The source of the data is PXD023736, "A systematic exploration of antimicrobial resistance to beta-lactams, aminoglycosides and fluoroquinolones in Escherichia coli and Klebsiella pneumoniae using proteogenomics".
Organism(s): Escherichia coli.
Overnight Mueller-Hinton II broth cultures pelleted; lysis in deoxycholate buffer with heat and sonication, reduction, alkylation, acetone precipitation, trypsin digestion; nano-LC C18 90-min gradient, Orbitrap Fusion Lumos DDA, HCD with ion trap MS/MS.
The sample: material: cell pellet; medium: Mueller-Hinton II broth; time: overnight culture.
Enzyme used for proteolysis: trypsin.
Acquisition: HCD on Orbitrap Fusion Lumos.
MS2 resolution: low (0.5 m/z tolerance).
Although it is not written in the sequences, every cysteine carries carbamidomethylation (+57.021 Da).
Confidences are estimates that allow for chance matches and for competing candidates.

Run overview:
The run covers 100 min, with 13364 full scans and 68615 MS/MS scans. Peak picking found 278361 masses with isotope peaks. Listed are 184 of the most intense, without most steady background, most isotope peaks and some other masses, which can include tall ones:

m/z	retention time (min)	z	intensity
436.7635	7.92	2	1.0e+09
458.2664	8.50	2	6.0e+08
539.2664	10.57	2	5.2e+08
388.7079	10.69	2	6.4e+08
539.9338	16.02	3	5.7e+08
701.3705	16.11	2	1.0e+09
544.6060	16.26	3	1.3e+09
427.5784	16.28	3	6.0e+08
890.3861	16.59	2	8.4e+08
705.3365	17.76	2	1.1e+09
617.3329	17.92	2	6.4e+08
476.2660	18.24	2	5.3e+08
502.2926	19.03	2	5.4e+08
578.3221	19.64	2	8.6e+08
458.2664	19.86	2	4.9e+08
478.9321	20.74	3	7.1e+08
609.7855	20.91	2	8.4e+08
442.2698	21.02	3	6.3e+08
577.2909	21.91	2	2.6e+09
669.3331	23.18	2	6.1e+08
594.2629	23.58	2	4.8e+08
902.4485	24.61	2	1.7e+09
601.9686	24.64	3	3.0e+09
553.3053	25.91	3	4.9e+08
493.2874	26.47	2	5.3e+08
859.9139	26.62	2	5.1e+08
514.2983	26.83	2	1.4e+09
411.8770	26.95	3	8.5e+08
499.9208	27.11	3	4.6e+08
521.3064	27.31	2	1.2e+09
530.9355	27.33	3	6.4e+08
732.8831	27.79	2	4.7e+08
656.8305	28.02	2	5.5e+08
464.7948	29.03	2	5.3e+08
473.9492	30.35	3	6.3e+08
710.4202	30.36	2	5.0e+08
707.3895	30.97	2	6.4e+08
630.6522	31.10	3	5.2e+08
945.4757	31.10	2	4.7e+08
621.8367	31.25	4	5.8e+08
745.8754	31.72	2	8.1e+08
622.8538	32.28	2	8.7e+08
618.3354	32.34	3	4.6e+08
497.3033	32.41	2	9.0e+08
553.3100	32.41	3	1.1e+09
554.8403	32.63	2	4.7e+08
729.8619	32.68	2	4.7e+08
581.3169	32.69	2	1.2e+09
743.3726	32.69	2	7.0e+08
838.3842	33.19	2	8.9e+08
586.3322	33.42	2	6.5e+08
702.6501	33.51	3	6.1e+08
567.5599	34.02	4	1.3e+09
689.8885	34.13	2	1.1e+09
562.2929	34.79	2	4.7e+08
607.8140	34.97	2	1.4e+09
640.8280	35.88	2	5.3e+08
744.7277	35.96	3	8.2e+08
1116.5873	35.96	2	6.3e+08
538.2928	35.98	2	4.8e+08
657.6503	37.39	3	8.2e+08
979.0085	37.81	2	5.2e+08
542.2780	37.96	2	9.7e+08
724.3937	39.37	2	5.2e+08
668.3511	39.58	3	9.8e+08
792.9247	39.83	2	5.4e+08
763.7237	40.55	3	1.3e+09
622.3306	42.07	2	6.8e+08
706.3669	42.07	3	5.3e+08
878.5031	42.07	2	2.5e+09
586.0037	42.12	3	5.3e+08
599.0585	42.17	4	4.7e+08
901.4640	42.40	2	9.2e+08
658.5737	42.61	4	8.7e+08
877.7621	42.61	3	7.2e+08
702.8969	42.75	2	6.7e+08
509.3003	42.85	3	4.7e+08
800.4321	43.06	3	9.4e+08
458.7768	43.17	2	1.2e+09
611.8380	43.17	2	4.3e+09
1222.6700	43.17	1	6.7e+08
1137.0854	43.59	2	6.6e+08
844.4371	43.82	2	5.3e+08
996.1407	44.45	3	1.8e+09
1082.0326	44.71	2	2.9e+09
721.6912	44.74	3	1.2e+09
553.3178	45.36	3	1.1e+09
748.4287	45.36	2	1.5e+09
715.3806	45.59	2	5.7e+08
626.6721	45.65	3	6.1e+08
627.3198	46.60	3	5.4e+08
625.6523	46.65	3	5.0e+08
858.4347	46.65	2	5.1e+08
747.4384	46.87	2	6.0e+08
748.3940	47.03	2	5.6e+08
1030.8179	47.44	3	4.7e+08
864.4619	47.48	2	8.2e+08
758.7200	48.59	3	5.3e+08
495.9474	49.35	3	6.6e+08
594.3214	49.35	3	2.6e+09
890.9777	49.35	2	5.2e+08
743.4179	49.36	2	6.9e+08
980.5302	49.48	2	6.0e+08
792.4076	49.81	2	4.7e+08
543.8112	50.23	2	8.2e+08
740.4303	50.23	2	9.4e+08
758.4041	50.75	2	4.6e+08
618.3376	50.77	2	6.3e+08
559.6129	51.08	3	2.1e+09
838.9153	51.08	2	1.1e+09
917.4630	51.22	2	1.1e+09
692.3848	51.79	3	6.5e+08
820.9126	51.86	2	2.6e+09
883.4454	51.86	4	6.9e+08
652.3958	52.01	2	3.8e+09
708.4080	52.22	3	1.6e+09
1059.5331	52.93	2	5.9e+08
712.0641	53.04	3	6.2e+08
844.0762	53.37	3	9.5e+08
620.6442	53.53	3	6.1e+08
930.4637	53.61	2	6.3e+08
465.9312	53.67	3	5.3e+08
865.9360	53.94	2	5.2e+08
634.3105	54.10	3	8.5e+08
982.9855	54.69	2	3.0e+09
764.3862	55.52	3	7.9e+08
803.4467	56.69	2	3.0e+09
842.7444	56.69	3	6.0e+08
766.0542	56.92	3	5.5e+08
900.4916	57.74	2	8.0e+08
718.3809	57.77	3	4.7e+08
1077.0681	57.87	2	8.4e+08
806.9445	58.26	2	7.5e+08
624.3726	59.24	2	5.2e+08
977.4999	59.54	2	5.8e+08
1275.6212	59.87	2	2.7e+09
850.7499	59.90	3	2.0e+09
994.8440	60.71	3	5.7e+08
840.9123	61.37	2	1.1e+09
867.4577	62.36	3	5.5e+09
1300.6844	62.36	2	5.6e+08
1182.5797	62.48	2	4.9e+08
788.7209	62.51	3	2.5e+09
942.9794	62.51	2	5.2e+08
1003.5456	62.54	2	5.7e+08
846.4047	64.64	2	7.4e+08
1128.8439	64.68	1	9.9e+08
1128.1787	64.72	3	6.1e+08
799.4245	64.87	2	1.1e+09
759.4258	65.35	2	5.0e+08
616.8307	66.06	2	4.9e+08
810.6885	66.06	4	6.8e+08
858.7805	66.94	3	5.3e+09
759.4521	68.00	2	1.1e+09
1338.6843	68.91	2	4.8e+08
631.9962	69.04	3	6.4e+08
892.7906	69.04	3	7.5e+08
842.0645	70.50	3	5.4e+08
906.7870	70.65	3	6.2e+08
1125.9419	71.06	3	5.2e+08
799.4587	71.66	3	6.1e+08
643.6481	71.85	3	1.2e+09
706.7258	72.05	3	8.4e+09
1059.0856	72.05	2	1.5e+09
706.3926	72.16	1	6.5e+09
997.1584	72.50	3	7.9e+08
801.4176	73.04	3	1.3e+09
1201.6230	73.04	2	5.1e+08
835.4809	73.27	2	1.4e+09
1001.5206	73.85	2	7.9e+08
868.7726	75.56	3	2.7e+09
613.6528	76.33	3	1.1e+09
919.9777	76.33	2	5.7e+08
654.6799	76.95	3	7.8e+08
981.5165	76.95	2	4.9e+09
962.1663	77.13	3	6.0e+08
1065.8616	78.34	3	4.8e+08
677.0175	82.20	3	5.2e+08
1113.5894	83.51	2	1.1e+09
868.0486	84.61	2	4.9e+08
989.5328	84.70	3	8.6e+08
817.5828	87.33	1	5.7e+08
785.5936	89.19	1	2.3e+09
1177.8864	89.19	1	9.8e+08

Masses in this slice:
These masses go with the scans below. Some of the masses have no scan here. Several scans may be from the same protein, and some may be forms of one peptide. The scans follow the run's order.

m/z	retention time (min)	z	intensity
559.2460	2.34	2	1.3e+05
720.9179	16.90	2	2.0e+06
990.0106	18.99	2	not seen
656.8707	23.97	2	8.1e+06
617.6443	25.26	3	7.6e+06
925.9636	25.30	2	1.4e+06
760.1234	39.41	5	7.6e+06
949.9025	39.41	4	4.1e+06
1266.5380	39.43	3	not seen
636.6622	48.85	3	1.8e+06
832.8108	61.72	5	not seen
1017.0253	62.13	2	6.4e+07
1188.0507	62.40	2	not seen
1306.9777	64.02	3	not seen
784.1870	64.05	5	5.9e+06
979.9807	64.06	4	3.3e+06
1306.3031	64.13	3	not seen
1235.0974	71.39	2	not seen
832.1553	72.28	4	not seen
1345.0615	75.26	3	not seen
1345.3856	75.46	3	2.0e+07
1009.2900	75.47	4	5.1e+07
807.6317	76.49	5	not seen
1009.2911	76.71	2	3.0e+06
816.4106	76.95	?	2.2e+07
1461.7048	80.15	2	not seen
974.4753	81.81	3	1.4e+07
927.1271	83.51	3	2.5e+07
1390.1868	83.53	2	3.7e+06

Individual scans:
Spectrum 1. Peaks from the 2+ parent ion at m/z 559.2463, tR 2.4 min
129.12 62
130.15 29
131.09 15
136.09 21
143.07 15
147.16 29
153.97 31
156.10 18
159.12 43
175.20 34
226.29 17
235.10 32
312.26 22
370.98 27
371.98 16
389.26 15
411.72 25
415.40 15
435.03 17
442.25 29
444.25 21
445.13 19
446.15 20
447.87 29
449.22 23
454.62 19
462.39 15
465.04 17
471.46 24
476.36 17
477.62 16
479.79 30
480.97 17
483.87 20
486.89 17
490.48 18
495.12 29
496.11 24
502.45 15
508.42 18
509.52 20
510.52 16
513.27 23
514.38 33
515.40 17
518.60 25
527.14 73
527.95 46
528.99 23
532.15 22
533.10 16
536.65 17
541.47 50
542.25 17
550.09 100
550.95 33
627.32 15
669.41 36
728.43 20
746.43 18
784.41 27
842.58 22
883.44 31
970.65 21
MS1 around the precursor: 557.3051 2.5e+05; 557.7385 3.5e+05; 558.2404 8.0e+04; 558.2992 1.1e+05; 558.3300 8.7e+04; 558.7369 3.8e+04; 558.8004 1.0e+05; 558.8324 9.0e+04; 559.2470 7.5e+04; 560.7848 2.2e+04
Peak identities: 156.10 (y1 +H) | 312.26 (y2 +R) | 669.41 (y5 +GYH) | 784.41 (y6 +D) | 883.44 (y7 +V) | 442.25 (y7²⁺) | 235.10 (b2 +SM[+15.9949]) | 449.22 (b4 or y3) | 550.09 (precursor-H2O²⁺) | 136.09 (imm(Y))
Possible identities:
* SM[+15.9949]VDGYHRH (prob. 99%)

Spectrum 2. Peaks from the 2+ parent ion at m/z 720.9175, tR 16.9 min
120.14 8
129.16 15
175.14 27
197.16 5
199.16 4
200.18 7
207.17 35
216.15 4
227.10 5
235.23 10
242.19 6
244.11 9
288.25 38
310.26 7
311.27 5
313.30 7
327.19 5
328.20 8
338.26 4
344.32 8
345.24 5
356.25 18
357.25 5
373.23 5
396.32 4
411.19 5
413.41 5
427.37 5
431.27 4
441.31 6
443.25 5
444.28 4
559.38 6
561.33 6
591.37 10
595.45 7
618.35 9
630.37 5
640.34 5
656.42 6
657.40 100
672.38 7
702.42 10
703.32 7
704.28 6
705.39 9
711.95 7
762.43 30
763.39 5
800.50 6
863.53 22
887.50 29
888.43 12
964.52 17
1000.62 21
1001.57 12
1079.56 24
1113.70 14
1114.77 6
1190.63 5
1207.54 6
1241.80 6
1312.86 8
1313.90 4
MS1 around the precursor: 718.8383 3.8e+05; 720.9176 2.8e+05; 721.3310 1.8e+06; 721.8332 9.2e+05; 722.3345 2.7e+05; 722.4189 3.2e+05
Peak identities: 175.14 (y1 +R) | 431.27 (y3 +QQ) | 559.38 (y4 +Q) | 672.38 (y5 +I) | 800.50 (y6 +Q) | 887.50 (y7 +S) | 1000.62 (y8 +L) | 1113.70 (y9 +L) | 1241.80 (y10 +Q) | 1312.86 (y11 +A) | 200.18 (b2 +KA) | 328.20 (b3 +Q) | 441.31 (b4 +L) | 207.17 (y3-H2O²⁺) | 310.26 (b3-H2O) | 711.95 (precursor-H2O²⁺) | 888.43 (y7 M+1) | 1001.57 (y8 M+1) | 1114.77 (y9 M+1) | 1313.90 (y11 M+1)
Possible identities:
* KAQLLSQIQQQR (prob. 99%)

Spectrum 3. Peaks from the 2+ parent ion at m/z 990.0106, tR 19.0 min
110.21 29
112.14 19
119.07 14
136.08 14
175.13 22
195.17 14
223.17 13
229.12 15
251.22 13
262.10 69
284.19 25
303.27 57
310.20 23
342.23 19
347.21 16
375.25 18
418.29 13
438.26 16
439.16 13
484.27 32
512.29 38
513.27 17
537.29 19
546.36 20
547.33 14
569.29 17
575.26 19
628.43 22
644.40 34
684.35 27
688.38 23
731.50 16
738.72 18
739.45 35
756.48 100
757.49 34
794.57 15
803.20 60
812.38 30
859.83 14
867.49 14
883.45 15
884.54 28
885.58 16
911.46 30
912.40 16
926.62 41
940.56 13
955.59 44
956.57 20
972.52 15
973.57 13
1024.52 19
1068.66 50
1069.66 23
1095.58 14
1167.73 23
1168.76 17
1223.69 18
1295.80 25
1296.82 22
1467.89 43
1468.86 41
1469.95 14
Peak identities: 303.27 (y2 +RK) | 418.29 (y3 +D) | 546.36 (y5 +GA) | 756.48 (y7 +PL) | 884.54 (y8 +Q) | 955.59 (y9 +A) | 1068.66 (y10 +L) | 1167.73 (y11 +V) | 1295.80 (y12 +Q) | 1467.89 (y14 +GD) | 803.20 (y15²⁺ +H) | 262.10 (b2 +TC) | 375.25 (b3 +I) | 512.29 (b4 +H) | 569.29 (b5 +G) | 684.35 (b6 +D) | 812.38 (b7 +Q) | 911.46 (b8 +V) | 1024.52 (b9 +L) | 1095.58 (b10 +A) | 1223.69 (b11 +Q) | 739.45 (y7-NH3) | 867.49 (y8-NH3) | 347.21 (a3) | 484.27 (a4) | 883.45 (a8) | 110.21 (imm(H)) | 513.27 (b4 M+1) | 757.49 (y7 M+1) | 885.58 (y8 M+1) | 912.40 (b8 M+1) | 956.57 (y9 M+1) | 1069.66 (y10 M+1) | 1168.76 (y11 M+1) | 1296.82 (y12 M+1) | 1468.86 (y14 M+1)
Possible identities:
* TCIHGDQVLAQPLGADRK (prob. 99%)

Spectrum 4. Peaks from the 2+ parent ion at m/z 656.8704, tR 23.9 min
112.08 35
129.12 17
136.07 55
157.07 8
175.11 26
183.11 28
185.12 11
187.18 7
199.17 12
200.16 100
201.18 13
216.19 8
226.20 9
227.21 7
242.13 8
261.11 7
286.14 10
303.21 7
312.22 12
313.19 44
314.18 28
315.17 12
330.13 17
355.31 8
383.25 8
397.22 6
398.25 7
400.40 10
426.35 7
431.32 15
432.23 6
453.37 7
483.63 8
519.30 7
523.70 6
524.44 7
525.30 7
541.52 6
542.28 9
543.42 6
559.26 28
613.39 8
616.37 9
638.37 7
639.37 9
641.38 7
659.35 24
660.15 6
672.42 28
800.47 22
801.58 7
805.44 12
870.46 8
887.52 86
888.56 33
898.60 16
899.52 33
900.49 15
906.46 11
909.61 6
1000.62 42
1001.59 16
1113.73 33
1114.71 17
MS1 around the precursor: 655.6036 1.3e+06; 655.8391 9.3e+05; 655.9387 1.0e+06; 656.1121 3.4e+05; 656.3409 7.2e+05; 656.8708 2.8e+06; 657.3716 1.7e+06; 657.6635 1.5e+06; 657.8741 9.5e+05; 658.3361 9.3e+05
Against scan 2, this peptide measures about 128.09 Da lighter. The peaks in common include scan 2's y1, y3, y4, y5, y6, y7, y8 and y9. Moved by the same mass: that scan's b3 to 200.16 (b2 here), b4 to 313.19 (b3 here).
Peak identities: 175.11 (y1 +R) | 303.21 (y2 +Q) | 431.32 (y3 +Q) | 559.26 (y4 +Q) | 672.42 (y5 +I) | 800.47 (y6 +Q) | 887.52 (y7 +S) | 1000.62 (y8 +L) | 1113.73 (y9 +L) | 200.16 (b2 +AQ) | 313.19 (b3 +L) | 426.35 (b4 +L) | 641.38 (b6 +SQ) | 157.07 (y1-H2O) | 286.14 (y2-NH3) | 542.28 (y4-NH3) | 870.46 (y7-NH3) | 183.11 (b2-NH3) | 398.25 (a4) | 613.39 (a6) | 432.23 (y3 M+1) | 801.58 (y6 M+1) | 888.56 (y7 M+1) | 1001.59 (y8 M+1) | 1114.71 (y9 M+1)
Possible identities:
* AQLLSQIQQQR (prob. 99%)

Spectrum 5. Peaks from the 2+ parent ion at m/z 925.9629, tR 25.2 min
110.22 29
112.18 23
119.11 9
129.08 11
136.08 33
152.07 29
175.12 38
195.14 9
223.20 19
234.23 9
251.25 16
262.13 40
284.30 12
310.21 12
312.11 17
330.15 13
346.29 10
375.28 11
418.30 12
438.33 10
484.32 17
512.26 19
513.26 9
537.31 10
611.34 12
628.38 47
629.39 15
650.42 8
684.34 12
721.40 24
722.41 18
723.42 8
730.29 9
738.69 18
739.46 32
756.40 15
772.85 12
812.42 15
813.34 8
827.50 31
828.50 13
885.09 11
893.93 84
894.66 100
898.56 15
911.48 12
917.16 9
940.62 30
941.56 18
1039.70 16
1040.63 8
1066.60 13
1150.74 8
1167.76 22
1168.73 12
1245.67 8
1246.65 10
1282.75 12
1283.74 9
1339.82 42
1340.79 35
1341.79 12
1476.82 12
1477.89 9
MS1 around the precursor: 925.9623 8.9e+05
Relative to scan 3, the neutral mass is about 128.10 Da lighter. The peaks in common include scan 3's b2, b3, b4, b6, b7 and b8. Moved by the same mass: that scan's y2 to 175.12 (y1 here), y5 to 418.30 (y4 here), y7 to 628.38 (y6 here), y8 to 756.40 (y7 here), y9 to 827.50 (y8 here).
Peak identities: 175.12 (y1 +R) | 418.30 (y4 +GAD) | 628.38 (y6 +PL) | 756.40 (y7 +Q) | 827.50 (y8 +A) | 940.62 (y9 +L) | 1039.70 (y10 +V) | 1167.76 (y11 +Q) | 1282.75 (y12 +D) | 1339.82 (y13 +G) | 1476.82 (y14 +H) | 262.13 (b2 +TC) | 375.28 (b3 +I) | 512.26 (b4 +H) | 684.34 (b6 +GD) | 812.42 (b7 +Q) | 911.48 (b8 +V) | 611.34 (y6-NH3) | 1150.74 (y11-NH3) | 234.23 (a2) | 484.32 (a4) | 917.16 (precursor-H2O²⁺) | 110.22 (imm(H)) | 629.39 (y6 M+1) | 813.34 (b7 M+1) | 828.50 (y8 M+1) | 941.56 (y9 M+1) | 1040.63 (y10 M+1) | 1168.73 (y11 M+1) | 1283.74 (y12 M+1) | 1340.79 (y13 M+1) | 1477.89 (y14 M+1)
Possible identities:
* TCIHGDQVLAQPLGADR (prob. 99%)

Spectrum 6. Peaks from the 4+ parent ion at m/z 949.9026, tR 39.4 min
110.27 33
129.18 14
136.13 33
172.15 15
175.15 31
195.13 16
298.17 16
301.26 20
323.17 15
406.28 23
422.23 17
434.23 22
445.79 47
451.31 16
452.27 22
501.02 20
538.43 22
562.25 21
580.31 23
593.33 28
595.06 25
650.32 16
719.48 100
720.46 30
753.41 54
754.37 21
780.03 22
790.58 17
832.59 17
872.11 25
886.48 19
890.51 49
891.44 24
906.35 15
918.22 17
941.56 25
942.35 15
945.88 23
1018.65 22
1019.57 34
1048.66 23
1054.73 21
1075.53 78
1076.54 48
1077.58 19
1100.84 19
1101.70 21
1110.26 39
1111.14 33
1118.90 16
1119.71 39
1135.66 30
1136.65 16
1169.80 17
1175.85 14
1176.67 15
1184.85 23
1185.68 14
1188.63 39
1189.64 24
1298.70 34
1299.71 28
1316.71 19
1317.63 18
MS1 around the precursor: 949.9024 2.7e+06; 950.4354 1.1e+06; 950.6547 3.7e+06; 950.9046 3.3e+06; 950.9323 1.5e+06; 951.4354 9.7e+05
Peak identities: 175.15 (y1 +R) | 593.33 (y5) | 753.41 (y6 +C) | 890.51 (y7 +H) | 445.79 (y7²⁺) | 1018.65 (y8 +Q) | 1075.53 (y9 +G) | 538.43 (y9²⁺) | 1188.63 (y10 +L) | 595.06 (y10²⁺) | 1316.71 (y11 +Q) | 1100.84 (y18²⁺) | 780.03 (y19³⁺ +H) | 452.27 (b4) | 580.31 (b5 +Q) | 1054.73 (b19²⁺) | 1118.90 (b20²⁺ +E) | 1184.85 (b21²⁺ +M) | 298.17 (b3-NH3) | 434.23 (b4-H2O) | 562.25 (b5-H2O) | 872.11 (b16-H2O²⁺ or y22³⁺) | 1298.70 (y11-H2O or y22-H2O²⁺) | 110.27 (imm(H)) | 136.13 (imm(Y)) | 754.37 (y6 M+1) | 891.44 (y7 M+1) | 1076.54 (y9 M+1) | 1189.64 (y10 M+1) | 1317.63 (y11 M+1)
Possible identities:
* EQGHQGNTTETGGYHYSMEEMLQLGQHCSMAER (prob. 99%)

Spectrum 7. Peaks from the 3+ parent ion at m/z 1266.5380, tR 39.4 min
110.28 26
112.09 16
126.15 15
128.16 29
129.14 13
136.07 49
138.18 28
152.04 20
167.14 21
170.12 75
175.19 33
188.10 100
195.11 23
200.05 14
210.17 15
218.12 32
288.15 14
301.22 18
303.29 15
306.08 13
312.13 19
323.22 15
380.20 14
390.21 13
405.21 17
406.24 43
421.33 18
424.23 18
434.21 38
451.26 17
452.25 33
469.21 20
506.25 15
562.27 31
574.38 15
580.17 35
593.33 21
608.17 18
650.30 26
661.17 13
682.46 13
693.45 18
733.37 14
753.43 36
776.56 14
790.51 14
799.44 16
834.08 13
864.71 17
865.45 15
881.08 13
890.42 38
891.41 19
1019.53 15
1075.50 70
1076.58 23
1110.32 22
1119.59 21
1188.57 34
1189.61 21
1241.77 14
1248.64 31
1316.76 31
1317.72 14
Peak identities: 175.19 (y1 +R) | 188.10 (y3²⁺ +AE) | 506.25 (y4 +M) | 593.33 (y5 +S) | 753.43 (y6 +C) | 890.42 (y7 +H) | 1075.50 (y9 +GQ) | 1188.57 (y10 +L) | 1316.76 (y11 +Q) | 834.08 (y20³⁺) | 452.25 (b4) | 580.17 (b5 +Q) | 799.44 (b15²⁺) | 881.08 (b16²⁺ +Y) | 434.21 (b4-H2O) | 562.27 (b5-H2O) | 733.37 (b7-H2O) | 424.23 (a4) | 136.07 (imm(Y)) | 891.41 (y7 M+1) | 1076.58 (y9 M+1) | 1189.61 (y10 M+1) | 1317.72 (y11 M+1)
Possible identities:
* EQGHQGNTTETGGYHYSMEEMLQLGQHCSMAER isolated at M+1 (prob. 80%)

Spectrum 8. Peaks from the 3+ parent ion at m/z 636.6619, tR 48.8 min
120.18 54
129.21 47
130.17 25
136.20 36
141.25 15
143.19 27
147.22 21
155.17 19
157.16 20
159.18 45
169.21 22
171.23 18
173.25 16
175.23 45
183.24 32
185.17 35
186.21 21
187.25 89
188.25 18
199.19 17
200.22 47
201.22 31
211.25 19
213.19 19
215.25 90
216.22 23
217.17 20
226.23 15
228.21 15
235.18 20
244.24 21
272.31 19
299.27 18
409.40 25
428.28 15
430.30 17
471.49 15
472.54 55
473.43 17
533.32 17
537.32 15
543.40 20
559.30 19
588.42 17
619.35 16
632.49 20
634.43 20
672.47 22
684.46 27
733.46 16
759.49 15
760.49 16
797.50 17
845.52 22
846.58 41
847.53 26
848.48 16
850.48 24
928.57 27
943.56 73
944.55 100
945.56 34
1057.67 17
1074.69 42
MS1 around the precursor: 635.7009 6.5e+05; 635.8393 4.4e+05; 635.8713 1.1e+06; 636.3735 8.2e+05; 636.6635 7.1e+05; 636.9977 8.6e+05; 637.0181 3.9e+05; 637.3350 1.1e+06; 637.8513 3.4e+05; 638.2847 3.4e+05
Peak identities: 175.23 (y1 +R) | 533.32 (y5) | 634.43 (y6 +T) | 850.48 (y8 +SE) | 143.19 (b2 +AA) | 430.30 (b5 +ISS) | 760.49 (b15²⁺) | 157.16 (y1-H2O) | 428.28 (y4-H2O) | 228.21 (a3)
Possible identities:
* AAISSCELLLSETSGTLR (prob. 85%)

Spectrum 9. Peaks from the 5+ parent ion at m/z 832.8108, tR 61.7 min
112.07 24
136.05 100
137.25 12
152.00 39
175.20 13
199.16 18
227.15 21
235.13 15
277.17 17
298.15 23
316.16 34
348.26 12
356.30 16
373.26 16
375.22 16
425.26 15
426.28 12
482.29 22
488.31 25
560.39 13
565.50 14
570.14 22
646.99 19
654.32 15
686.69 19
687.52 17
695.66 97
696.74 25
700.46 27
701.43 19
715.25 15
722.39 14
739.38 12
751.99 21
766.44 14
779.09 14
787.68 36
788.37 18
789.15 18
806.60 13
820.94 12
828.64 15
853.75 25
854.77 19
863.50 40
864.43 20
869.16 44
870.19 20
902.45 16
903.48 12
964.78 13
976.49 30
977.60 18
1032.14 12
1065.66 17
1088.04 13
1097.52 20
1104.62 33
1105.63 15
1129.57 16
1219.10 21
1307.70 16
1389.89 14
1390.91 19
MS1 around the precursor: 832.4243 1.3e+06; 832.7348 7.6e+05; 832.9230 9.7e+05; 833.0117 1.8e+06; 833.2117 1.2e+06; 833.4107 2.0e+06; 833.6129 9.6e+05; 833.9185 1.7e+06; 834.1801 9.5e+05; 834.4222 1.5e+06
Peak identities: 175.20 (y1 +R) | 482.29 (y4 +HGI) | 739.38 (y6 +KE) | 902.45 (y7 +Y) | 1129.57 (y9 +NL) | 565.50 (y9²⁺) | 646.99 (y10²⁺ +Y) | 1389.89 (y11 +P) | 695.66 (y11²⁺) | 751.99 (y12²⁺ +L) | 869.16 (y14²⁺ +YA) | 853.75 (b15²⁺) | 722.39 (y6-NH3) | 227.15 (b2-NH3) | 1065.66 (b19-H2O²⁺) | 787.68 (y13²⁺ or b14²⁺) | 136.05 (imm(Y))
Possible identities:
* DKNVAVFDTAFHQTMPEESYLYALPYNLYKEHGIR (prob. 90%)

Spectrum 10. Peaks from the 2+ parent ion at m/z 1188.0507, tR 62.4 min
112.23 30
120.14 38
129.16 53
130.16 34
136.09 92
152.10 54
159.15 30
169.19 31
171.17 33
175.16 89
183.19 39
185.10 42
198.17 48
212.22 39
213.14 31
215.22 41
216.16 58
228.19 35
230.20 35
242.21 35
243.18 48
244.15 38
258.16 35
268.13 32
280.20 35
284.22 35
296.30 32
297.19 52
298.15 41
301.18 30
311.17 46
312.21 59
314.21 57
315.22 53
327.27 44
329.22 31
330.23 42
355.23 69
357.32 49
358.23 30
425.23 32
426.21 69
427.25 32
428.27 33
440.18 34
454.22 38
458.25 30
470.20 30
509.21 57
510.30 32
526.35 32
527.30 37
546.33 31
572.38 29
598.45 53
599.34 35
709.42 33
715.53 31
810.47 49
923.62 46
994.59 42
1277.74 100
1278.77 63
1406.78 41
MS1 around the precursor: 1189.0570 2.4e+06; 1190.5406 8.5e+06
Peak identities: 175.16 (y1 +R) | 546.33 (y5) | 709.42 (y6 +Y) | 810.47 (y7 +T) | 923.62 (y8 +L) | 994.59 (y9 +A) | 1277.74 (y11 +PW) | 1406.78 (y12 +E) | 216.16 (b2 +QS) | 198.17 (b2-H2O) | 297.19 (b3-H2O) | 526.35 (b5-H2O) | 527.30 (b5-NH3) | 120.14 (imm(F)) | 136.09 (imm(Y)) | 159.15 (imm(W)) | 1278.77 (y11 M+1)
Possible identities:
* QSVQTYFDEPWALTYANADR (prob. 99%)

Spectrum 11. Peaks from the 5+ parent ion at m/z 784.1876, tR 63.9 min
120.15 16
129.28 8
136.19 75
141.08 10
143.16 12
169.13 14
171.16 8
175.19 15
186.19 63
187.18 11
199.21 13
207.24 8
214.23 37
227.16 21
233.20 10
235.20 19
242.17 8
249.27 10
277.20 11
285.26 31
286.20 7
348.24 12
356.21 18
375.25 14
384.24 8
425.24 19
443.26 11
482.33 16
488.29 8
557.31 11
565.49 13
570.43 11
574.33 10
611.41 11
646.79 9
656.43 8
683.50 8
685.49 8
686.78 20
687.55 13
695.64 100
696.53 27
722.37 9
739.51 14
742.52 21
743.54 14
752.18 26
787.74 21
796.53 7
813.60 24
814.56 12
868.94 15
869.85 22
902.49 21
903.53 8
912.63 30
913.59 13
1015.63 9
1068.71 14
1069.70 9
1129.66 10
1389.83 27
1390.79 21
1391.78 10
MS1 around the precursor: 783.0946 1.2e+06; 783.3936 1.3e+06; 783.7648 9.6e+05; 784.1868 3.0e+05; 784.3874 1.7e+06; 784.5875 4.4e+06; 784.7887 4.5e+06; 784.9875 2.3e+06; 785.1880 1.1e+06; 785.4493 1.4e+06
Against scan 9, the neutral mass is about 243.12 Da lighter. The peaks in common include that scan's y4, y6, y7, y9, y9²⁺, y11, y11²⁺ and y12²⁺.
Peak identities: 175.19 (y1 +R) | 482.33 (y4 +HGI) | 611.41 (y5 +E) | 739.51 (y6 +K) | 902.49 (y7 +Y) | 1015.63 (y8 +L) | 1129.66 (y9 +N) | 565.49 (y9²⁺) | 1389.83 (y11 +PY) | 695.64 (y11²⁺) | 752.18 (y12²⁺ +L) | 787.74 (y13²⁺ +A) | 214.23 (b2 +NV) | 285.26 (b3 +A) | 384.24 (b4 +V) | 186.19 (a2) | 120.15 (imm(F)) | 136.19 (imm(Y)) | 903.53 (y7 M+1) | 1390.79 (y11 M+1)
Possible identities:
* NVAVFDTAFHQTMPEESYLYALPYNLYKEHGIR (prob. 99%)

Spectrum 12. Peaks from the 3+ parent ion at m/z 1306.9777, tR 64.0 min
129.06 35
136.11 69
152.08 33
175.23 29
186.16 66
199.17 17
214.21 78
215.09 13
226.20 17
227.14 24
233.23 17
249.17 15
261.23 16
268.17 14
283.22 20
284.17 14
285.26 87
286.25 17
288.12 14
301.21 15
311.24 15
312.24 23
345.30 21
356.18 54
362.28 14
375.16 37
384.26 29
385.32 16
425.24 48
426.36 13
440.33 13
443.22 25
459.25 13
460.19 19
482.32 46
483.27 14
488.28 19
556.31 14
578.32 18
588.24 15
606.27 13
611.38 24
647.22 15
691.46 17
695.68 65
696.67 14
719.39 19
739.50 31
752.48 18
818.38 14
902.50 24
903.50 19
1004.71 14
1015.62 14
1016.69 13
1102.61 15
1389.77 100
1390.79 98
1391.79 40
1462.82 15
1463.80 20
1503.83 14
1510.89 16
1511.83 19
Peak identities: 175.23 (y1 +R) | 288.12 (y2 +I) | 345.30 (y3 +G) | 482.32 (y4 +H) | 611.38 (y5 +E) | 739.50 (y6 +K) | 902.50 (y7 +Y) | 1015.62 (y8 +L) | 1389.77 (y11 +PYN) | 695.68 (y11²⁺) | 214.21 (b2 +NV) | 285.26 (b3 +A) | 384.26 (b4 +V) | 818.38 (b8) | 1102.61 (b10 +FH) | 1462.82 (b13 +QTM) | 268.17 (b3-NH3) | 186.16 (a2) | 719.39 (a7) | 136.11 (imm(Y)) | 483.27 (y4 M+1) | 1390.79 (y11 M+1)
Possible identities:
* NVAVFDTAFHQTMPEESYLYALPYNLYKEHGIR isolated at M+2 (prob. 55%)
* NVAVFDTAFHQTMPEESYLYALPYN[+0.9840]LYKEHGIR isolated at M+1 (prob. 45%)
A deamidated peptide is hard to tell from a heavier isotope of the unmodified one.

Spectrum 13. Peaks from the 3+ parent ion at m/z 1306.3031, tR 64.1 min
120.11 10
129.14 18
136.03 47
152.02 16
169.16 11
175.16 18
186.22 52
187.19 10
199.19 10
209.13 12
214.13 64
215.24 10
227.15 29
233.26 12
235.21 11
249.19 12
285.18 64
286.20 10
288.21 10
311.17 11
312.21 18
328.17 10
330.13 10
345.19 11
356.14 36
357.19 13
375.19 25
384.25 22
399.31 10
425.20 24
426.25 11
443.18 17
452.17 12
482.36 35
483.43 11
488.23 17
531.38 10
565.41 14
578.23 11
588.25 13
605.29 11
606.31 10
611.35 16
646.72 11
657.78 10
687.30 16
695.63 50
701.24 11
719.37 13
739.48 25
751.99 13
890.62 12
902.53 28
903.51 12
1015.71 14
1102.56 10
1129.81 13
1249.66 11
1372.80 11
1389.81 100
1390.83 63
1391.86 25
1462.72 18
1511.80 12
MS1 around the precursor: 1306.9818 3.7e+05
The same neutral mass as scan 11, at another charge and at about the same time. Shared peaks include scan 11's y5, y6, y7, y8, y9²⁺, y11, y11²⁺ and y12²⁺.
Peak identities: 175.16 (y1 +R) | 288.21 (y2 +I) | 345.19 (y3 +G) | 482.36 (y4 +H) | 611.35 (y5 +E) | 739.48 (y6 +K) | 902.53 (y7 +Y) | 1015.71 (y8 +L) | 565.41 (y9²⁺ +N) | 1389.81 (y11 +PY) | 695.63 (y11²⁺) | 751.99 (y12²⁺ +L) | 214.13 (b2 +NV) | 285.18 (b3 +A) | 384.25 (b4 +V) | 531.38 (b5 +F) | 1102.56 (b10) | 1462.72 (b13 +QTM) | 186.22 (a2) | 719.37 (a7) | 1129.81 (y28³⁺ or y9) | 120.11 (imm(F)) | 136.03 (imm(Y)) | 483.43 (y4 M+1) | 903.51 (y7 M+1) | 1390.83 (y11 M+1)
Possible identities:
* NVAVFDTAFHQTMPEESYLYALPYNLYKEHGIR (prob. 99%)

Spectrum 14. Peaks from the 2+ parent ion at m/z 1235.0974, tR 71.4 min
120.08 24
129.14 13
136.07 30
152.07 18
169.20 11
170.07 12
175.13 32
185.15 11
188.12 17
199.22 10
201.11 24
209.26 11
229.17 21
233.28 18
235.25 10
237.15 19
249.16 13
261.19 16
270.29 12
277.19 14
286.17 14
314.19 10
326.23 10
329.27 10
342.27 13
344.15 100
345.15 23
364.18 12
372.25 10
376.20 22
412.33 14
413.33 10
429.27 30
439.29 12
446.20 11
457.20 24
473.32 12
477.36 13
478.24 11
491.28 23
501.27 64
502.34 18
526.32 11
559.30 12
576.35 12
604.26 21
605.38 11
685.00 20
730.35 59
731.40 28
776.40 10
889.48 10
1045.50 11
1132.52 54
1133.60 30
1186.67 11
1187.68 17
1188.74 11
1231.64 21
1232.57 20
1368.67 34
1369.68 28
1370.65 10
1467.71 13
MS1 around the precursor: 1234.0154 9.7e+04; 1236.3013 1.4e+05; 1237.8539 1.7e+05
Peak identities: 175.13 (y1 +R) | 501.27 (y3 +YY) | 730.35 (y5 +ND) | 1045.50 (y8 +SLD) | 1132.52 (y9 +S) | 1231.64 (y10 +V) | 1368.67 (y11 +H) | 685.00 (y11²⁺) | 1467.71 (y12 +V) | 229.17 (b2 +LD) | 344.15 (b3 +D) | 457.20 (b4 +L) | 604.26 (b5 +F) | 889.48 (b8 +IDG) | 326.23 (b3-H2O) | 439.29 (b4-H2O) | 201.11 (a2) | 429.27 (a4) | 576.35 (a5) | 120.08 (imm(F)) | 136.07 (imm(Y)) | 502.34 (y3 M+1) | 731.40 (y5 M+1) | 1133.60 (y9 M+1) | 1232.57 (y10 M+1) | 1369.68 (y11 M+1)
Possible identities:
* LDDLFIDGLVHVSSLDNDYYR (prob. 99%)

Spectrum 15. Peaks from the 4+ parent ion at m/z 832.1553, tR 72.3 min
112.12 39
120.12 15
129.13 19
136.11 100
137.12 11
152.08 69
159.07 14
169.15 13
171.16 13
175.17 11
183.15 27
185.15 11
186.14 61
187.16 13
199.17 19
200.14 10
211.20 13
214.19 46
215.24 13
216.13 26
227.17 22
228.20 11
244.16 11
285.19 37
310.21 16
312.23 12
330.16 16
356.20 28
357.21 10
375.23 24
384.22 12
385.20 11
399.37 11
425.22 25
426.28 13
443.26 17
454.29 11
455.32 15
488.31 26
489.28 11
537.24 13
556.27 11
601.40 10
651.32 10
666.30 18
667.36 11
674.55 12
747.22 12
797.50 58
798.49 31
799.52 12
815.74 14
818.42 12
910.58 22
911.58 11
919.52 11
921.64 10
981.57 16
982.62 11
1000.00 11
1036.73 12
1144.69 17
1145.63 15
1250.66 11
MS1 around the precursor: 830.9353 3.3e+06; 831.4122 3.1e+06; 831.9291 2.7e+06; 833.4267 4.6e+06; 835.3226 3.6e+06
Peak identities: 310.21 (y2 +YK) | 537.24 (y4 +NL) | 797.50 (y6 +PY) | 399.37 (y6²⁺) | 910.58 (y7 +L) | 981.57 (y8 +A) | 1144.69 (y9 +Y) | 214.19 (b2 +NV) | 285.19 (b3 +A) | 384.22 (b4 +V) | 818.42 (b8) | 666.30 (b12²⁺) | 129.13 (y1-H2O) | 186.14 (a2) | 120.12 (imm(F)) | 136.11 (imm(Y)) | 798.49 (y6 M+1) | 911.58 (y7 M+1) | 982.62 (y8 M+1) | 1145.63 (y9 M+1)
Possible identities:
* NVAVFDTAFHQTMPEESYLYALPYNLYK isolated at M+1 (prob. 90%)

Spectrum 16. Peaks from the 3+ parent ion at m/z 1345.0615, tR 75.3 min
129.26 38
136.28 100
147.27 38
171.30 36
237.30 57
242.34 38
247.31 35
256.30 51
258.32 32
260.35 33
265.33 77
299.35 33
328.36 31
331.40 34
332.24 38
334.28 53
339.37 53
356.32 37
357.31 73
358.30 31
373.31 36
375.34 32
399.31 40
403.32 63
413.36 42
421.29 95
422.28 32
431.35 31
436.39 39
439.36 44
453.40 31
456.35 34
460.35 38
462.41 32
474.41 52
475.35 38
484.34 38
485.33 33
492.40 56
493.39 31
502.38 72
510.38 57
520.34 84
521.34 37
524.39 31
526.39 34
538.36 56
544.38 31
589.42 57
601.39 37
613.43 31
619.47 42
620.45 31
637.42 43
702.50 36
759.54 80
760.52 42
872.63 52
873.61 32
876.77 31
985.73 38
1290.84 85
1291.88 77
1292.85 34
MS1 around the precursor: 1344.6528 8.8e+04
Peak identities: 147.27 (y1 +K) | 260.35 (y2 +L) | 331.40 (y3 +A) | 460.35 (y4 +E) | 589.42 (y5 +E) | 702.50 (y6 +I) | 759.54 (y7 +G) | 872.63 (y8 +I) | 985.73 (y9 +L) | 1290.84 (y12 +PAH) | 439.36 (b4) | 538.36 (b5 +V) | 637.42 (b6 +V) | 334.28 (b3-H2O) | 421.29 (b4-H2O) | 520.34 (b5-H2O) | 237.30 (a2) | 136.28 (imm(Y)) | 422.28 (b4-H2O M+1) | 521.34 (b5-H2O M+1) | 760.52 (y7 M+1) | 873.61 (y8 M+1) | 1291.88 (y12 M+1)
Possible identities:
* YTSSVVIDESVIQGIKDAASFAPLHNPAHLIGIEEALK (prob. 90%)

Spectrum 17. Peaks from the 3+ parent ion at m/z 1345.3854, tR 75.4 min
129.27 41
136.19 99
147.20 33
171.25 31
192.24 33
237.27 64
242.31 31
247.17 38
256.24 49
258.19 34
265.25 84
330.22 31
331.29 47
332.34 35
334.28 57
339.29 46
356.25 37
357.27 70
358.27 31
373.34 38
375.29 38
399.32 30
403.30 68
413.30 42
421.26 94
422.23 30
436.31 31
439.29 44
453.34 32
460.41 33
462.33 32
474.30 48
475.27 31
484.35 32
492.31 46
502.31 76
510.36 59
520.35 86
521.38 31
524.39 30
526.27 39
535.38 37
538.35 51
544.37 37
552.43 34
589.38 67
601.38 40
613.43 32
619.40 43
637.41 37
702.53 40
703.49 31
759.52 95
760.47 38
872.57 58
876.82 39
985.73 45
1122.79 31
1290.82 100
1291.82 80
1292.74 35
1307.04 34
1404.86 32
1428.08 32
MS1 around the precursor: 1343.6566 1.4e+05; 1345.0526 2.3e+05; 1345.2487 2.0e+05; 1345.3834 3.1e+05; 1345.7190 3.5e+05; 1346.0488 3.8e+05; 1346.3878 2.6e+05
Peak identities: 147.20 (y1 +K) | 331.29 (y3 +AL) | 460.41 (y4 +E) | 589.38 (y5 +E) | 702.53 (y6 +I) | 759.52 (y7 +G) | 872.57 (y8 +I) | 985.73 (y9 +L) | 1122.79 (y10 +H) | 1290.82 (y12 +PA) | 1404.86 (y13 +N) | 1307.04 (y25²⁺) | 265.25 (b2 +YT) | 439.29 (b4 +SS) | 538.35 (b5 +V) | 637.41 (b6 +V) | 242.31 (y2-H2O) | 247.17 (b2-H2O) | 334.28 (b3-H2O) | 421.26 (b4-H2O) | 520.35 (b5-H2O) | 619.40 (b6-H2O) | 237.27 (a2) | 136.19 (imm(Y)) | 422.23 (b4-H2O M+1) | 521.38 (b5-H2O M+1) | 760.47 (y7 M+1) | 1291.82 (y12 M+1)
Possible identities:
* YTSSVVIDESVIQGIKDAASFAPLHNPAHLIGIEEALK isolated at M+1 (prob. 75%)
* YTSSVVIDESVIQGIKDAASFAPLHN[+0.9840]PAHLIGIEEALK (prob. 10%)
A deamidated peptide is hard to tell from a heavier isotope of the unmodified one.

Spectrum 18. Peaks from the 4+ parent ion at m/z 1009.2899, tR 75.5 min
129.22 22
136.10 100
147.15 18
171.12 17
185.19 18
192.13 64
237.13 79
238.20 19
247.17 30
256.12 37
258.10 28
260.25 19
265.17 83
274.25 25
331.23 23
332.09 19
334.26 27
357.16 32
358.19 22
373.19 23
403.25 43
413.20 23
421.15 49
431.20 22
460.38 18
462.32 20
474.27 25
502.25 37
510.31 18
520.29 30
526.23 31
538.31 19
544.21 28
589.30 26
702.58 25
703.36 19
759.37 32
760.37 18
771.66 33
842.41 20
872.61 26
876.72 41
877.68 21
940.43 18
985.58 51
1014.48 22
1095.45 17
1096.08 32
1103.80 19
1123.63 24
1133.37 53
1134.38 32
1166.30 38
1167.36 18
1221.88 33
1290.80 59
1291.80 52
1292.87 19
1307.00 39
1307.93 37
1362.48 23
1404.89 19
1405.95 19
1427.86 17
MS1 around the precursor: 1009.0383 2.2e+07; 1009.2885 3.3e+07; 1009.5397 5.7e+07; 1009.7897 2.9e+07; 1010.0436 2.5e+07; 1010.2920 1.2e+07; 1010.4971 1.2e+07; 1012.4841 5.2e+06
Peak identities: 147.15 (y1 +K) | 260.25 (y2 +L) | 331.23 (y3 +A) | 460.38 (y4 +E) | 589.30 (y5 +E) | 702.58 (y6 +I) | 759.37 (y7 +G) | 872.61 (y8 +I) | 985.58 (y9 +L) | 1290.80 (y12 +PAH) | 1404.89 (y13 +N) | 771.66 (y14²⁺ +H) | 876.72 (y16²⁺ +PL) | 1221.88 (y23²⁺) | 1307.00 (y25²⁺ +GI) | 1095.45 (y31³⁺) | 1166.30 (y33³⁺ +VI) | 265.17 (b2 +YT) | 538.31 (b5 +SSV) | 129.22 (y1-H2O) | 247.17 (b2-H2O) | 334.26 (b3-H2O) | 421.15 (b4-H2O) | 520.29 (b5-H2O) | 237.13 (a2) | 510.31 (a5) | 136.10 (imm(Y)) | 760.37 (y7 M+1) | 1291.80 (y12 M+1) | 1405.95 (y13 M+1)
Possible identities:
* YTSSVVIDESVIQGIKDAASFAPLHNPAHLIGIEEALK isolated at M+1 (prob. 75%)
* YTSSVVIDESVIQGIKDAASFAPLHN[+0.9840]PAHLIGIEEALK (prob. 10%)

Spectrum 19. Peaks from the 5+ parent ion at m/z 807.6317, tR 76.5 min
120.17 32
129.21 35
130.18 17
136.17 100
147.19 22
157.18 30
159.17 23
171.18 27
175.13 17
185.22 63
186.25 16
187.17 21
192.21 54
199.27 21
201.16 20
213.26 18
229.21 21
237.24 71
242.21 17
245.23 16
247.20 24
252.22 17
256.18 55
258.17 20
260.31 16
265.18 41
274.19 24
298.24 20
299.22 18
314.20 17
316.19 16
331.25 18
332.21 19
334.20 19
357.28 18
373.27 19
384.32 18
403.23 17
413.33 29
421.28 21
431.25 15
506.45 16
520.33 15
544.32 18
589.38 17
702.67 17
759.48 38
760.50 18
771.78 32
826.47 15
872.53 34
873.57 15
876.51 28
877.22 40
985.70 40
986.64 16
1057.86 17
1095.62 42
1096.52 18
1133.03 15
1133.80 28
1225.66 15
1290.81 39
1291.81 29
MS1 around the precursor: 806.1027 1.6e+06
Peak identities: 147.19 (y1 +K) | 260.31 (y2 +L) | 331.25 (y3 +A) | 589.38 (y5 +EE) | 759.48 (y7 +GI) | 872.53 (y8 +I) | 985.70 (y9 +L) | 1290.81 (y12 +PAH) | 876.51 (y16²⁺) | 1095.62 (y31³⁺) | 265.18 (b2 +YT) | 877.22 (b25³⁺) | 129.21 (y1-H2O) | 242.21 (y2-H2O) | 247.20 (b2-H2O) | 334.20 (b3-H2O) | 421.28 (b4-H2O) | 520.33 (b5-H2O) | 237.24 (a2) | 120.17 (imm(F)) | 136.17 (imm(Y)) | 760.50 (y7 M+1) | 873.57 (y8 M+1) | 986.64 (y9 M+1) | 1291.81 (y12 M+1)
Possible identities:
* YTSSVVIDESVIQGIKDAASFAPLHNPAHLIGIEEALK isolated at M+1 (prob. 60%)
* YTSSVVIDESVIQGIKDAASFAPLHN[+0.9840]PAHLIGIEEALK (prob. 20%)
A deamidated peptide is hard to tell from a heavier isotope of the unmodified one.

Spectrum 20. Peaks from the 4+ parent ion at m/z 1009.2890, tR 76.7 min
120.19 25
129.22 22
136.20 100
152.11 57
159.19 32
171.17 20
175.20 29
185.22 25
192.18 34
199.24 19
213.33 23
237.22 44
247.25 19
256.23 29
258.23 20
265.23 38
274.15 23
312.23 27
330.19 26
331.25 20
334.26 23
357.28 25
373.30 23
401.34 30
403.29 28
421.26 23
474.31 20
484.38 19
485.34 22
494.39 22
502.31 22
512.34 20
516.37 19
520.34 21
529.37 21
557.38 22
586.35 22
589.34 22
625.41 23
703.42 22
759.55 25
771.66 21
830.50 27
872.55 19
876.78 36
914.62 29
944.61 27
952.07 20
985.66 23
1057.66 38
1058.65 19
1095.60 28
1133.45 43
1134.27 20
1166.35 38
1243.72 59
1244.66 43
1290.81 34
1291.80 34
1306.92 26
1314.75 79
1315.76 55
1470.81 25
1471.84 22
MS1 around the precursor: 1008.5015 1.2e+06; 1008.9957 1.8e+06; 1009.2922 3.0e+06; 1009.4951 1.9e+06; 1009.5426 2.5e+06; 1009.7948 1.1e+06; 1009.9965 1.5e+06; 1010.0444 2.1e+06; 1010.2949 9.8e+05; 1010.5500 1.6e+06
Peak identities: 589.34 (y5) | 759.55 (y7 +GI) | 872.55 (y8 +I) | 985.66 (y9 +L) | 1290.81 (y12 +PAH) | 771.66 (y14²⁺ +HN) | 876.78 (y16²⁺ +PL) | 1306.92 (y25²⁺) | 952.07 (y27³⁺ +IQ) | 1095.60 (y31³⁺) | 1166.35 (y33³⁺ +VI) | 265.23 (b2 +YT) | 247.25 (b2-H2O) | 334.26 (b3-H2O) | 421.26 (b4-H2O) | 520.34 (b5-H2O) | 237.22 (a2) | 120.19 (imm(F)) | 136.20 (imm(Y)) | 1291.80 (y12 M+1)
Possible identities:
* YTSSVVIDESVIQGIKDAASFAPLHNPAHLIGIEEALK isolated at M+1 (prob. 70%)
* YTSSVVIDESVIQGIKDAASFAPLHN[+0.9840]PAHLIGIEEALK (prob. 10%)
A deamidated peptide is hard to tell from a heavier isotope of the unmodified one.

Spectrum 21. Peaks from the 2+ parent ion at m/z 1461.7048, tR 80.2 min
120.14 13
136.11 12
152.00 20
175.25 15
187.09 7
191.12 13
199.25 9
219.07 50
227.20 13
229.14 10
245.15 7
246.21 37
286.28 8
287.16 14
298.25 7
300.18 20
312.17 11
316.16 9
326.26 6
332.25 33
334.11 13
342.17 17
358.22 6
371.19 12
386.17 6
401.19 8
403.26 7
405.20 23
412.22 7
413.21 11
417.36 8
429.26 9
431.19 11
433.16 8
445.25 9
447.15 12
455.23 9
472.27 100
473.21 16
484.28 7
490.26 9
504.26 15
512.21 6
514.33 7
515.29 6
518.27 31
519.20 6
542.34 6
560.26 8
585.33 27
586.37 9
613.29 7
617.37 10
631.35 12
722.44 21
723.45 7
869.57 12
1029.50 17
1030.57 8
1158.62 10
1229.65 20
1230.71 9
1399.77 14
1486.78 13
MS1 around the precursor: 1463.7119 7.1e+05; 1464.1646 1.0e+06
Peak identities: 175.25 (y1 +R) | 246.21 (y2 +A) | 472.27 (y4 +PE) | 585.33 (y5 +L) | 722.44 (y6 +H) | 869.57 (y7 +F) | 1029.50 (y8 +C) | 1158.62 (y9 +E) | 1229.65 (y10 +A) | 1399.77 (y12 +GL) | 1486.78 (y13 +S) | 219.07 (b2 +FA) | 332.25 (b3 +I) | 445.25 (b4 +I) | 560.26 (b5 +D) | 631.35 (b6 +A) | 229.14 (y2-NH3) | 358.22 (y3-NH3) | 455.23 (y4-NH3) | 542.34 (b5-H2O) | 613.29 (b6-H2O) | 191.12 (a2) | 417.36 (a4) | 136.11 (imm(Y)) | 473.21 (y4 M+1) | 586.37 (y5 M+1) | 723.45 (y6 M+1) | 1230.71 (y10 M+1)
Possible identities:
* FAIIDAVN[+0.9840]GEEYLSGLAECFHLPEAR (prob. 45%)
* FAIIDAVNGEEYLSGLAECFHLPEAR isolated at M+1 (prob. 20%)
A deamidated peptide is hard to tell from a heavier isotope of the unmodified one.

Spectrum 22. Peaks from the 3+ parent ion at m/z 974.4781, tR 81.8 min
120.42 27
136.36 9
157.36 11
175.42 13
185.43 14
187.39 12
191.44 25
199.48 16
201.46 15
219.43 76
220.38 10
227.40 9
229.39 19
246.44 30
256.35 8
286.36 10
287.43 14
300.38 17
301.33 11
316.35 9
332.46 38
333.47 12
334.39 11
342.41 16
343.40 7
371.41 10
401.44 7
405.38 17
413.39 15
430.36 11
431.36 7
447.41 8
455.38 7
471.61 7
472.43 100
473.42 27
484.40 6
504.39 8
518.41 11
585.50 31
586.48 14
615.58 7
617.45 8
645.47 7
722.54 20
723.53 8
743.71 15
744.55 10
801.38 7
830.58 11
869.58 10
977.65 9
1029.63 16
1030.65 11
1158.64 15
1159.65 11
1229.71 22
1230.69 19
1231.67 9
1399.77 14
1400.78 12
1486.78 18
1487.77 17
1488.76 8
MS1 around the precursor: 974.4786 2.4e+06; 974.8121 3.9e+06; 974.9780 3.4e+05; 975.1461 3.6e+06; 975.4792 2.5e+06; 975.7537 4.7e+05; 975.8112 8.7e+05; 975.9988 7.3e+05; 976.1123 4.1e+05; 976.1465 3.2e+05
Peak identities: 246.44 (y2 +AR) | 472.43 (y4 +PE) | 585.50 (y5 +L) | 722.54 (y6 +H) | 869.58 (y7 +F) | 1029.63 (y8 +C) | 1158.64 (y9 +E) | 1229.71 (y10 +A) | 615.58 (y10²⁺) | 1399.77 (y12 +GL) | 1486.78 (y13 +S) | 219.43 (b2 +FA) | 332.46 (b3 +I) | 316.35 (b6²⁺ +IDA) | 455.38 (y4-NH3) | 473.42 (y4 M+1) | 586.48 (y5 M+1) | 723.53 (y6 M+1) | 1230.69 (y10 M+1) | 1400.78 (y12 M+1) | 1487.77 (y13 M+1)
Possible identities:
* FAIIDAVNGEEYLSGLAECFHLPEAR (prob. 99%)

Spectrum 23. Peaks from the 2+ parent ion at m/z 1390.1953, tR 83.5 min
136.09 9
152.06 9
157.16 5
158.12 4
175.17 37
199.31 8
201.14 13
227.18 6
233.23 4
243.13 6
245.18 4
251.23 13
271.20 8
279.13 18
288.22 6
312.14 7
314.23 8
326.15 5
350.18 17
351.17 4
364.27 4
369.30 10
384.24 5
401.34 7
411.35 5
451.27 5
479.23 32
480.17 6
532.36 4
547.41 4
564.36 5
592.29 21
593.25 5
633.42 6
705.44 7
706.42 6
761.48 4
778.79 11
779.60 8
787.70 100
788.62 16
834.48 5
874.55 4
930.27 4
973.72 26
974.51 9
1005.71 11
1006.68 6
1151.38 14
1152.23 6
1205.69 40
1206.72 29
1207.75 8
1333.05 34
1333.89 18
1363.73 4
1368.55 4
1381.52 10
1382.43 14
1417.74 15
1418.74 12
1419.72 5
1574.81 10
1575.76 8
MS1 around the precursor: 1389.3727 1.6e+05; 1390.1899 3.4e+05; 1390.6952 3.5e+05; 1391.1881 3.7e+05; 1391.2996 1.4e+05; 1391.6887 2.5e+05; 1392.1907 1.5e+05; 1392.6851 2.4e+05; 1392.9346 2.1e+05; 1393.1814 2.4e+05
Peak identities: 175.17 (y1 +R) | 288.22 (y2 +L) | 401.34 (y3 +L) | 532.36 (y4 +M) | 633.42 (y5 +T) | 761.48 (y6 +Q) | 874.55 (y7 +L) | 1005.71 (y8 +M) | 1205.69 (y10 +AE) | 1417.74 (y12 +PD) | 787.70 (y13²⁺ +R) | 930.27 (y16²⁺ +VAD) | 973.72 (y17²⁺ +S) | 1151.38 (y20²⁺ +LLE) | 1333.05 (y23²⁺ +YAE) | 279.13 (b2 +DY) | 350.18 (b3 +A) | 479.23 (b4 +E) | 592.29 (b5 +L) | 705.44 (b6 +L) | 834.48 (b7 +E) | 1574.81 (b14) | 157.16 (y1-H2O) | 271.20 (y2-NH3) | 384.24 (y3-NH3) | 251.23 (a2) | 451.27 (a4) | 564.36 (a5) | 1381.52 (precursor-H2O²⁺) | 136.09 (imm(Y)) | 351.17 (b3 M+1) | 480.17 (b4 M+1) | 593.25 (b5 M+1) | 1006.68 (y8 M+1) | 1418.74 (y12 M+1) | 1575.76 (b14 M+1)
Possible identities:
* DYAELLESVADRPDAEMLQTMLLR (prob. 90%)

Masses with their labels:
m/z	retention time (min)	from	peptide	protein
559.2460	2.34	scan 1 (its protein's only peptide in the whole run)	SM[+15.9949]VDGYHRH	ydhU (rests on one peptide)
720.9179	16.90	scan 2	KAQLLSQIQQQR	yqjK
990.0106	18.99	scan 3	TCIHGDQVLAQPLGADRK	rnr
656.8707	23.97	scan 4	AQLLSQIQQQR	yqjK
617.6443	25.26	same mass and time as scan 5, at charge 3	TCIHGDQVLAQPLGADR	rnr
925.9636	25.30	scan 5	TCIHGDQVLAQPLGADR	rnr
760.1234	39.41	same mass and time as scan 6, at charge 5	EQGHQGNTTETGGYHYSMEEMLQLGQHCSMAER	rnr
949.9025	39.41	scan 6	EQGHQGNTTETGGYHYSMEEMLQLGQHCSMAER	rnr
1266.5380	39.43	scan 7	EQGHQGNTTETGGYHYSMEEMLQLGQHCSMAER isolated at M+1 (uncertain)	rnr, if the peptide is right
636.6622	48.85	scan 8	AAISSCELLLSETSGTLR	mukF
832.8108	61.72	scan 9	DKNVAVFDTAFHQTMPEESYLYALPYNLYKEHGIR	ackA
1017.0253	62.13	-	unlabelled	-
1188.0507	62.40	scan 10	QSVQTYFDEPWALTYANADR	mukF
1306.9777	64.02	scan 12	NVAVFDTAFHQTMPEESYLYALPYNLYKEHGIR isolated at M+2 (uncertain)	ackA
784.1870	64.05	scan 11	NVAVFDTAFHQTMPEESYLYALPYNLYKEHGIR	ackA
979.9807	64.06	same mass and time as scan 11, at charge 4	NVAVFDTAFHQTMPEESYLYALPYNLYKEHGIR	ackA
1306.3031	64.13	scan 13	NVAVFDTAFHQTMPEESYLYALPYNLYKEHGIR	ackA
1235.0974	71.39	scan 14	LDDLFIDGLVHVSSLDNDYYR	rnr
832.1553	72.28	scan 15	NVAVFDTAFHQTMPEESYLYALPYNLYK isolated at M+1	ackA
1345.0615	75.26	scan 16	YTSSVVIDESVIQGIKDAASFAPLHNPAHLIGIEEALK	ackA
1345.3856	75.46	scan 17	YTSSVVIDESVIQGIKDAASFAPLHNPAHLIGIEEALK isolated at M+1 (uncertain)	ackA, if the peptide is right
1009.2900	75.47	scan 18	YTSSVVIDESVIQGIKDAASFAPLHNPAHLIGIEEALK isolated at M+1 (modification uncertain)	ackA
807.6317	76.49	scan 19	YTSSVVIDESVIQGIKDAASFAPLHNPAHLIGIEEALK isolated at M+1 (uncertain)	ackA, if the peptide is right
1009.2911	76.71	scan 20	YTSSVVIDESVIQGIKDAASFAPLHNPAHLIGIEEALK isolated at M+1 (uncertain)	ackA
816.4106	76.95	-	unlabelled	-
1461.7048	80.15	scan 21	FAIIDAVN[+0.9840]GEEYLSGLAECFHLPEAR (only a guess)	ackA, if the peptide is right
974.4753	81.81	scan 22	FAIIDAVNGEEYLSGLAECFHLPEAR	ackA
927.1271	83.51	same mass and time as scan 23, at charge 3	DYAELLESVADRPDAEMLQTMLLR	rnr
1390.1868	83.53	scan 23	DYAELLESVADRPDAEMLQTMLLR	rnr

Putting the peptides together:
- Scans 2 and 4: 2 peptides of Uncharacterized protein YqjK (yqjK, Q47710). These scans cover residues 11-22 of its 99 residues.
- Scans 3, 5, 6, 14 and 23: 5 peptides of Ribonuclease R (rnr, P21499). These scans cover residues 117-134, 518-541, 589-621 and 663-683 of its 813 residues. Scan 7 may belong here too.
- Scans 8 and 10: 2 peptides of Chromosome partition protein MukF (mukF, P60293). These scans cover residues 199-216 and 303-322 of its 440 residues.
- Scans 9, 11, 12, 13, 15, 16, 18, 20 and 22: 5 peptides of Acetate kinase (ackA, P0A6A5). These scans cover residues 18-43, 99-136 and 143-177 of its 400 residues. Scans 17, 19 and 21 may belong here too.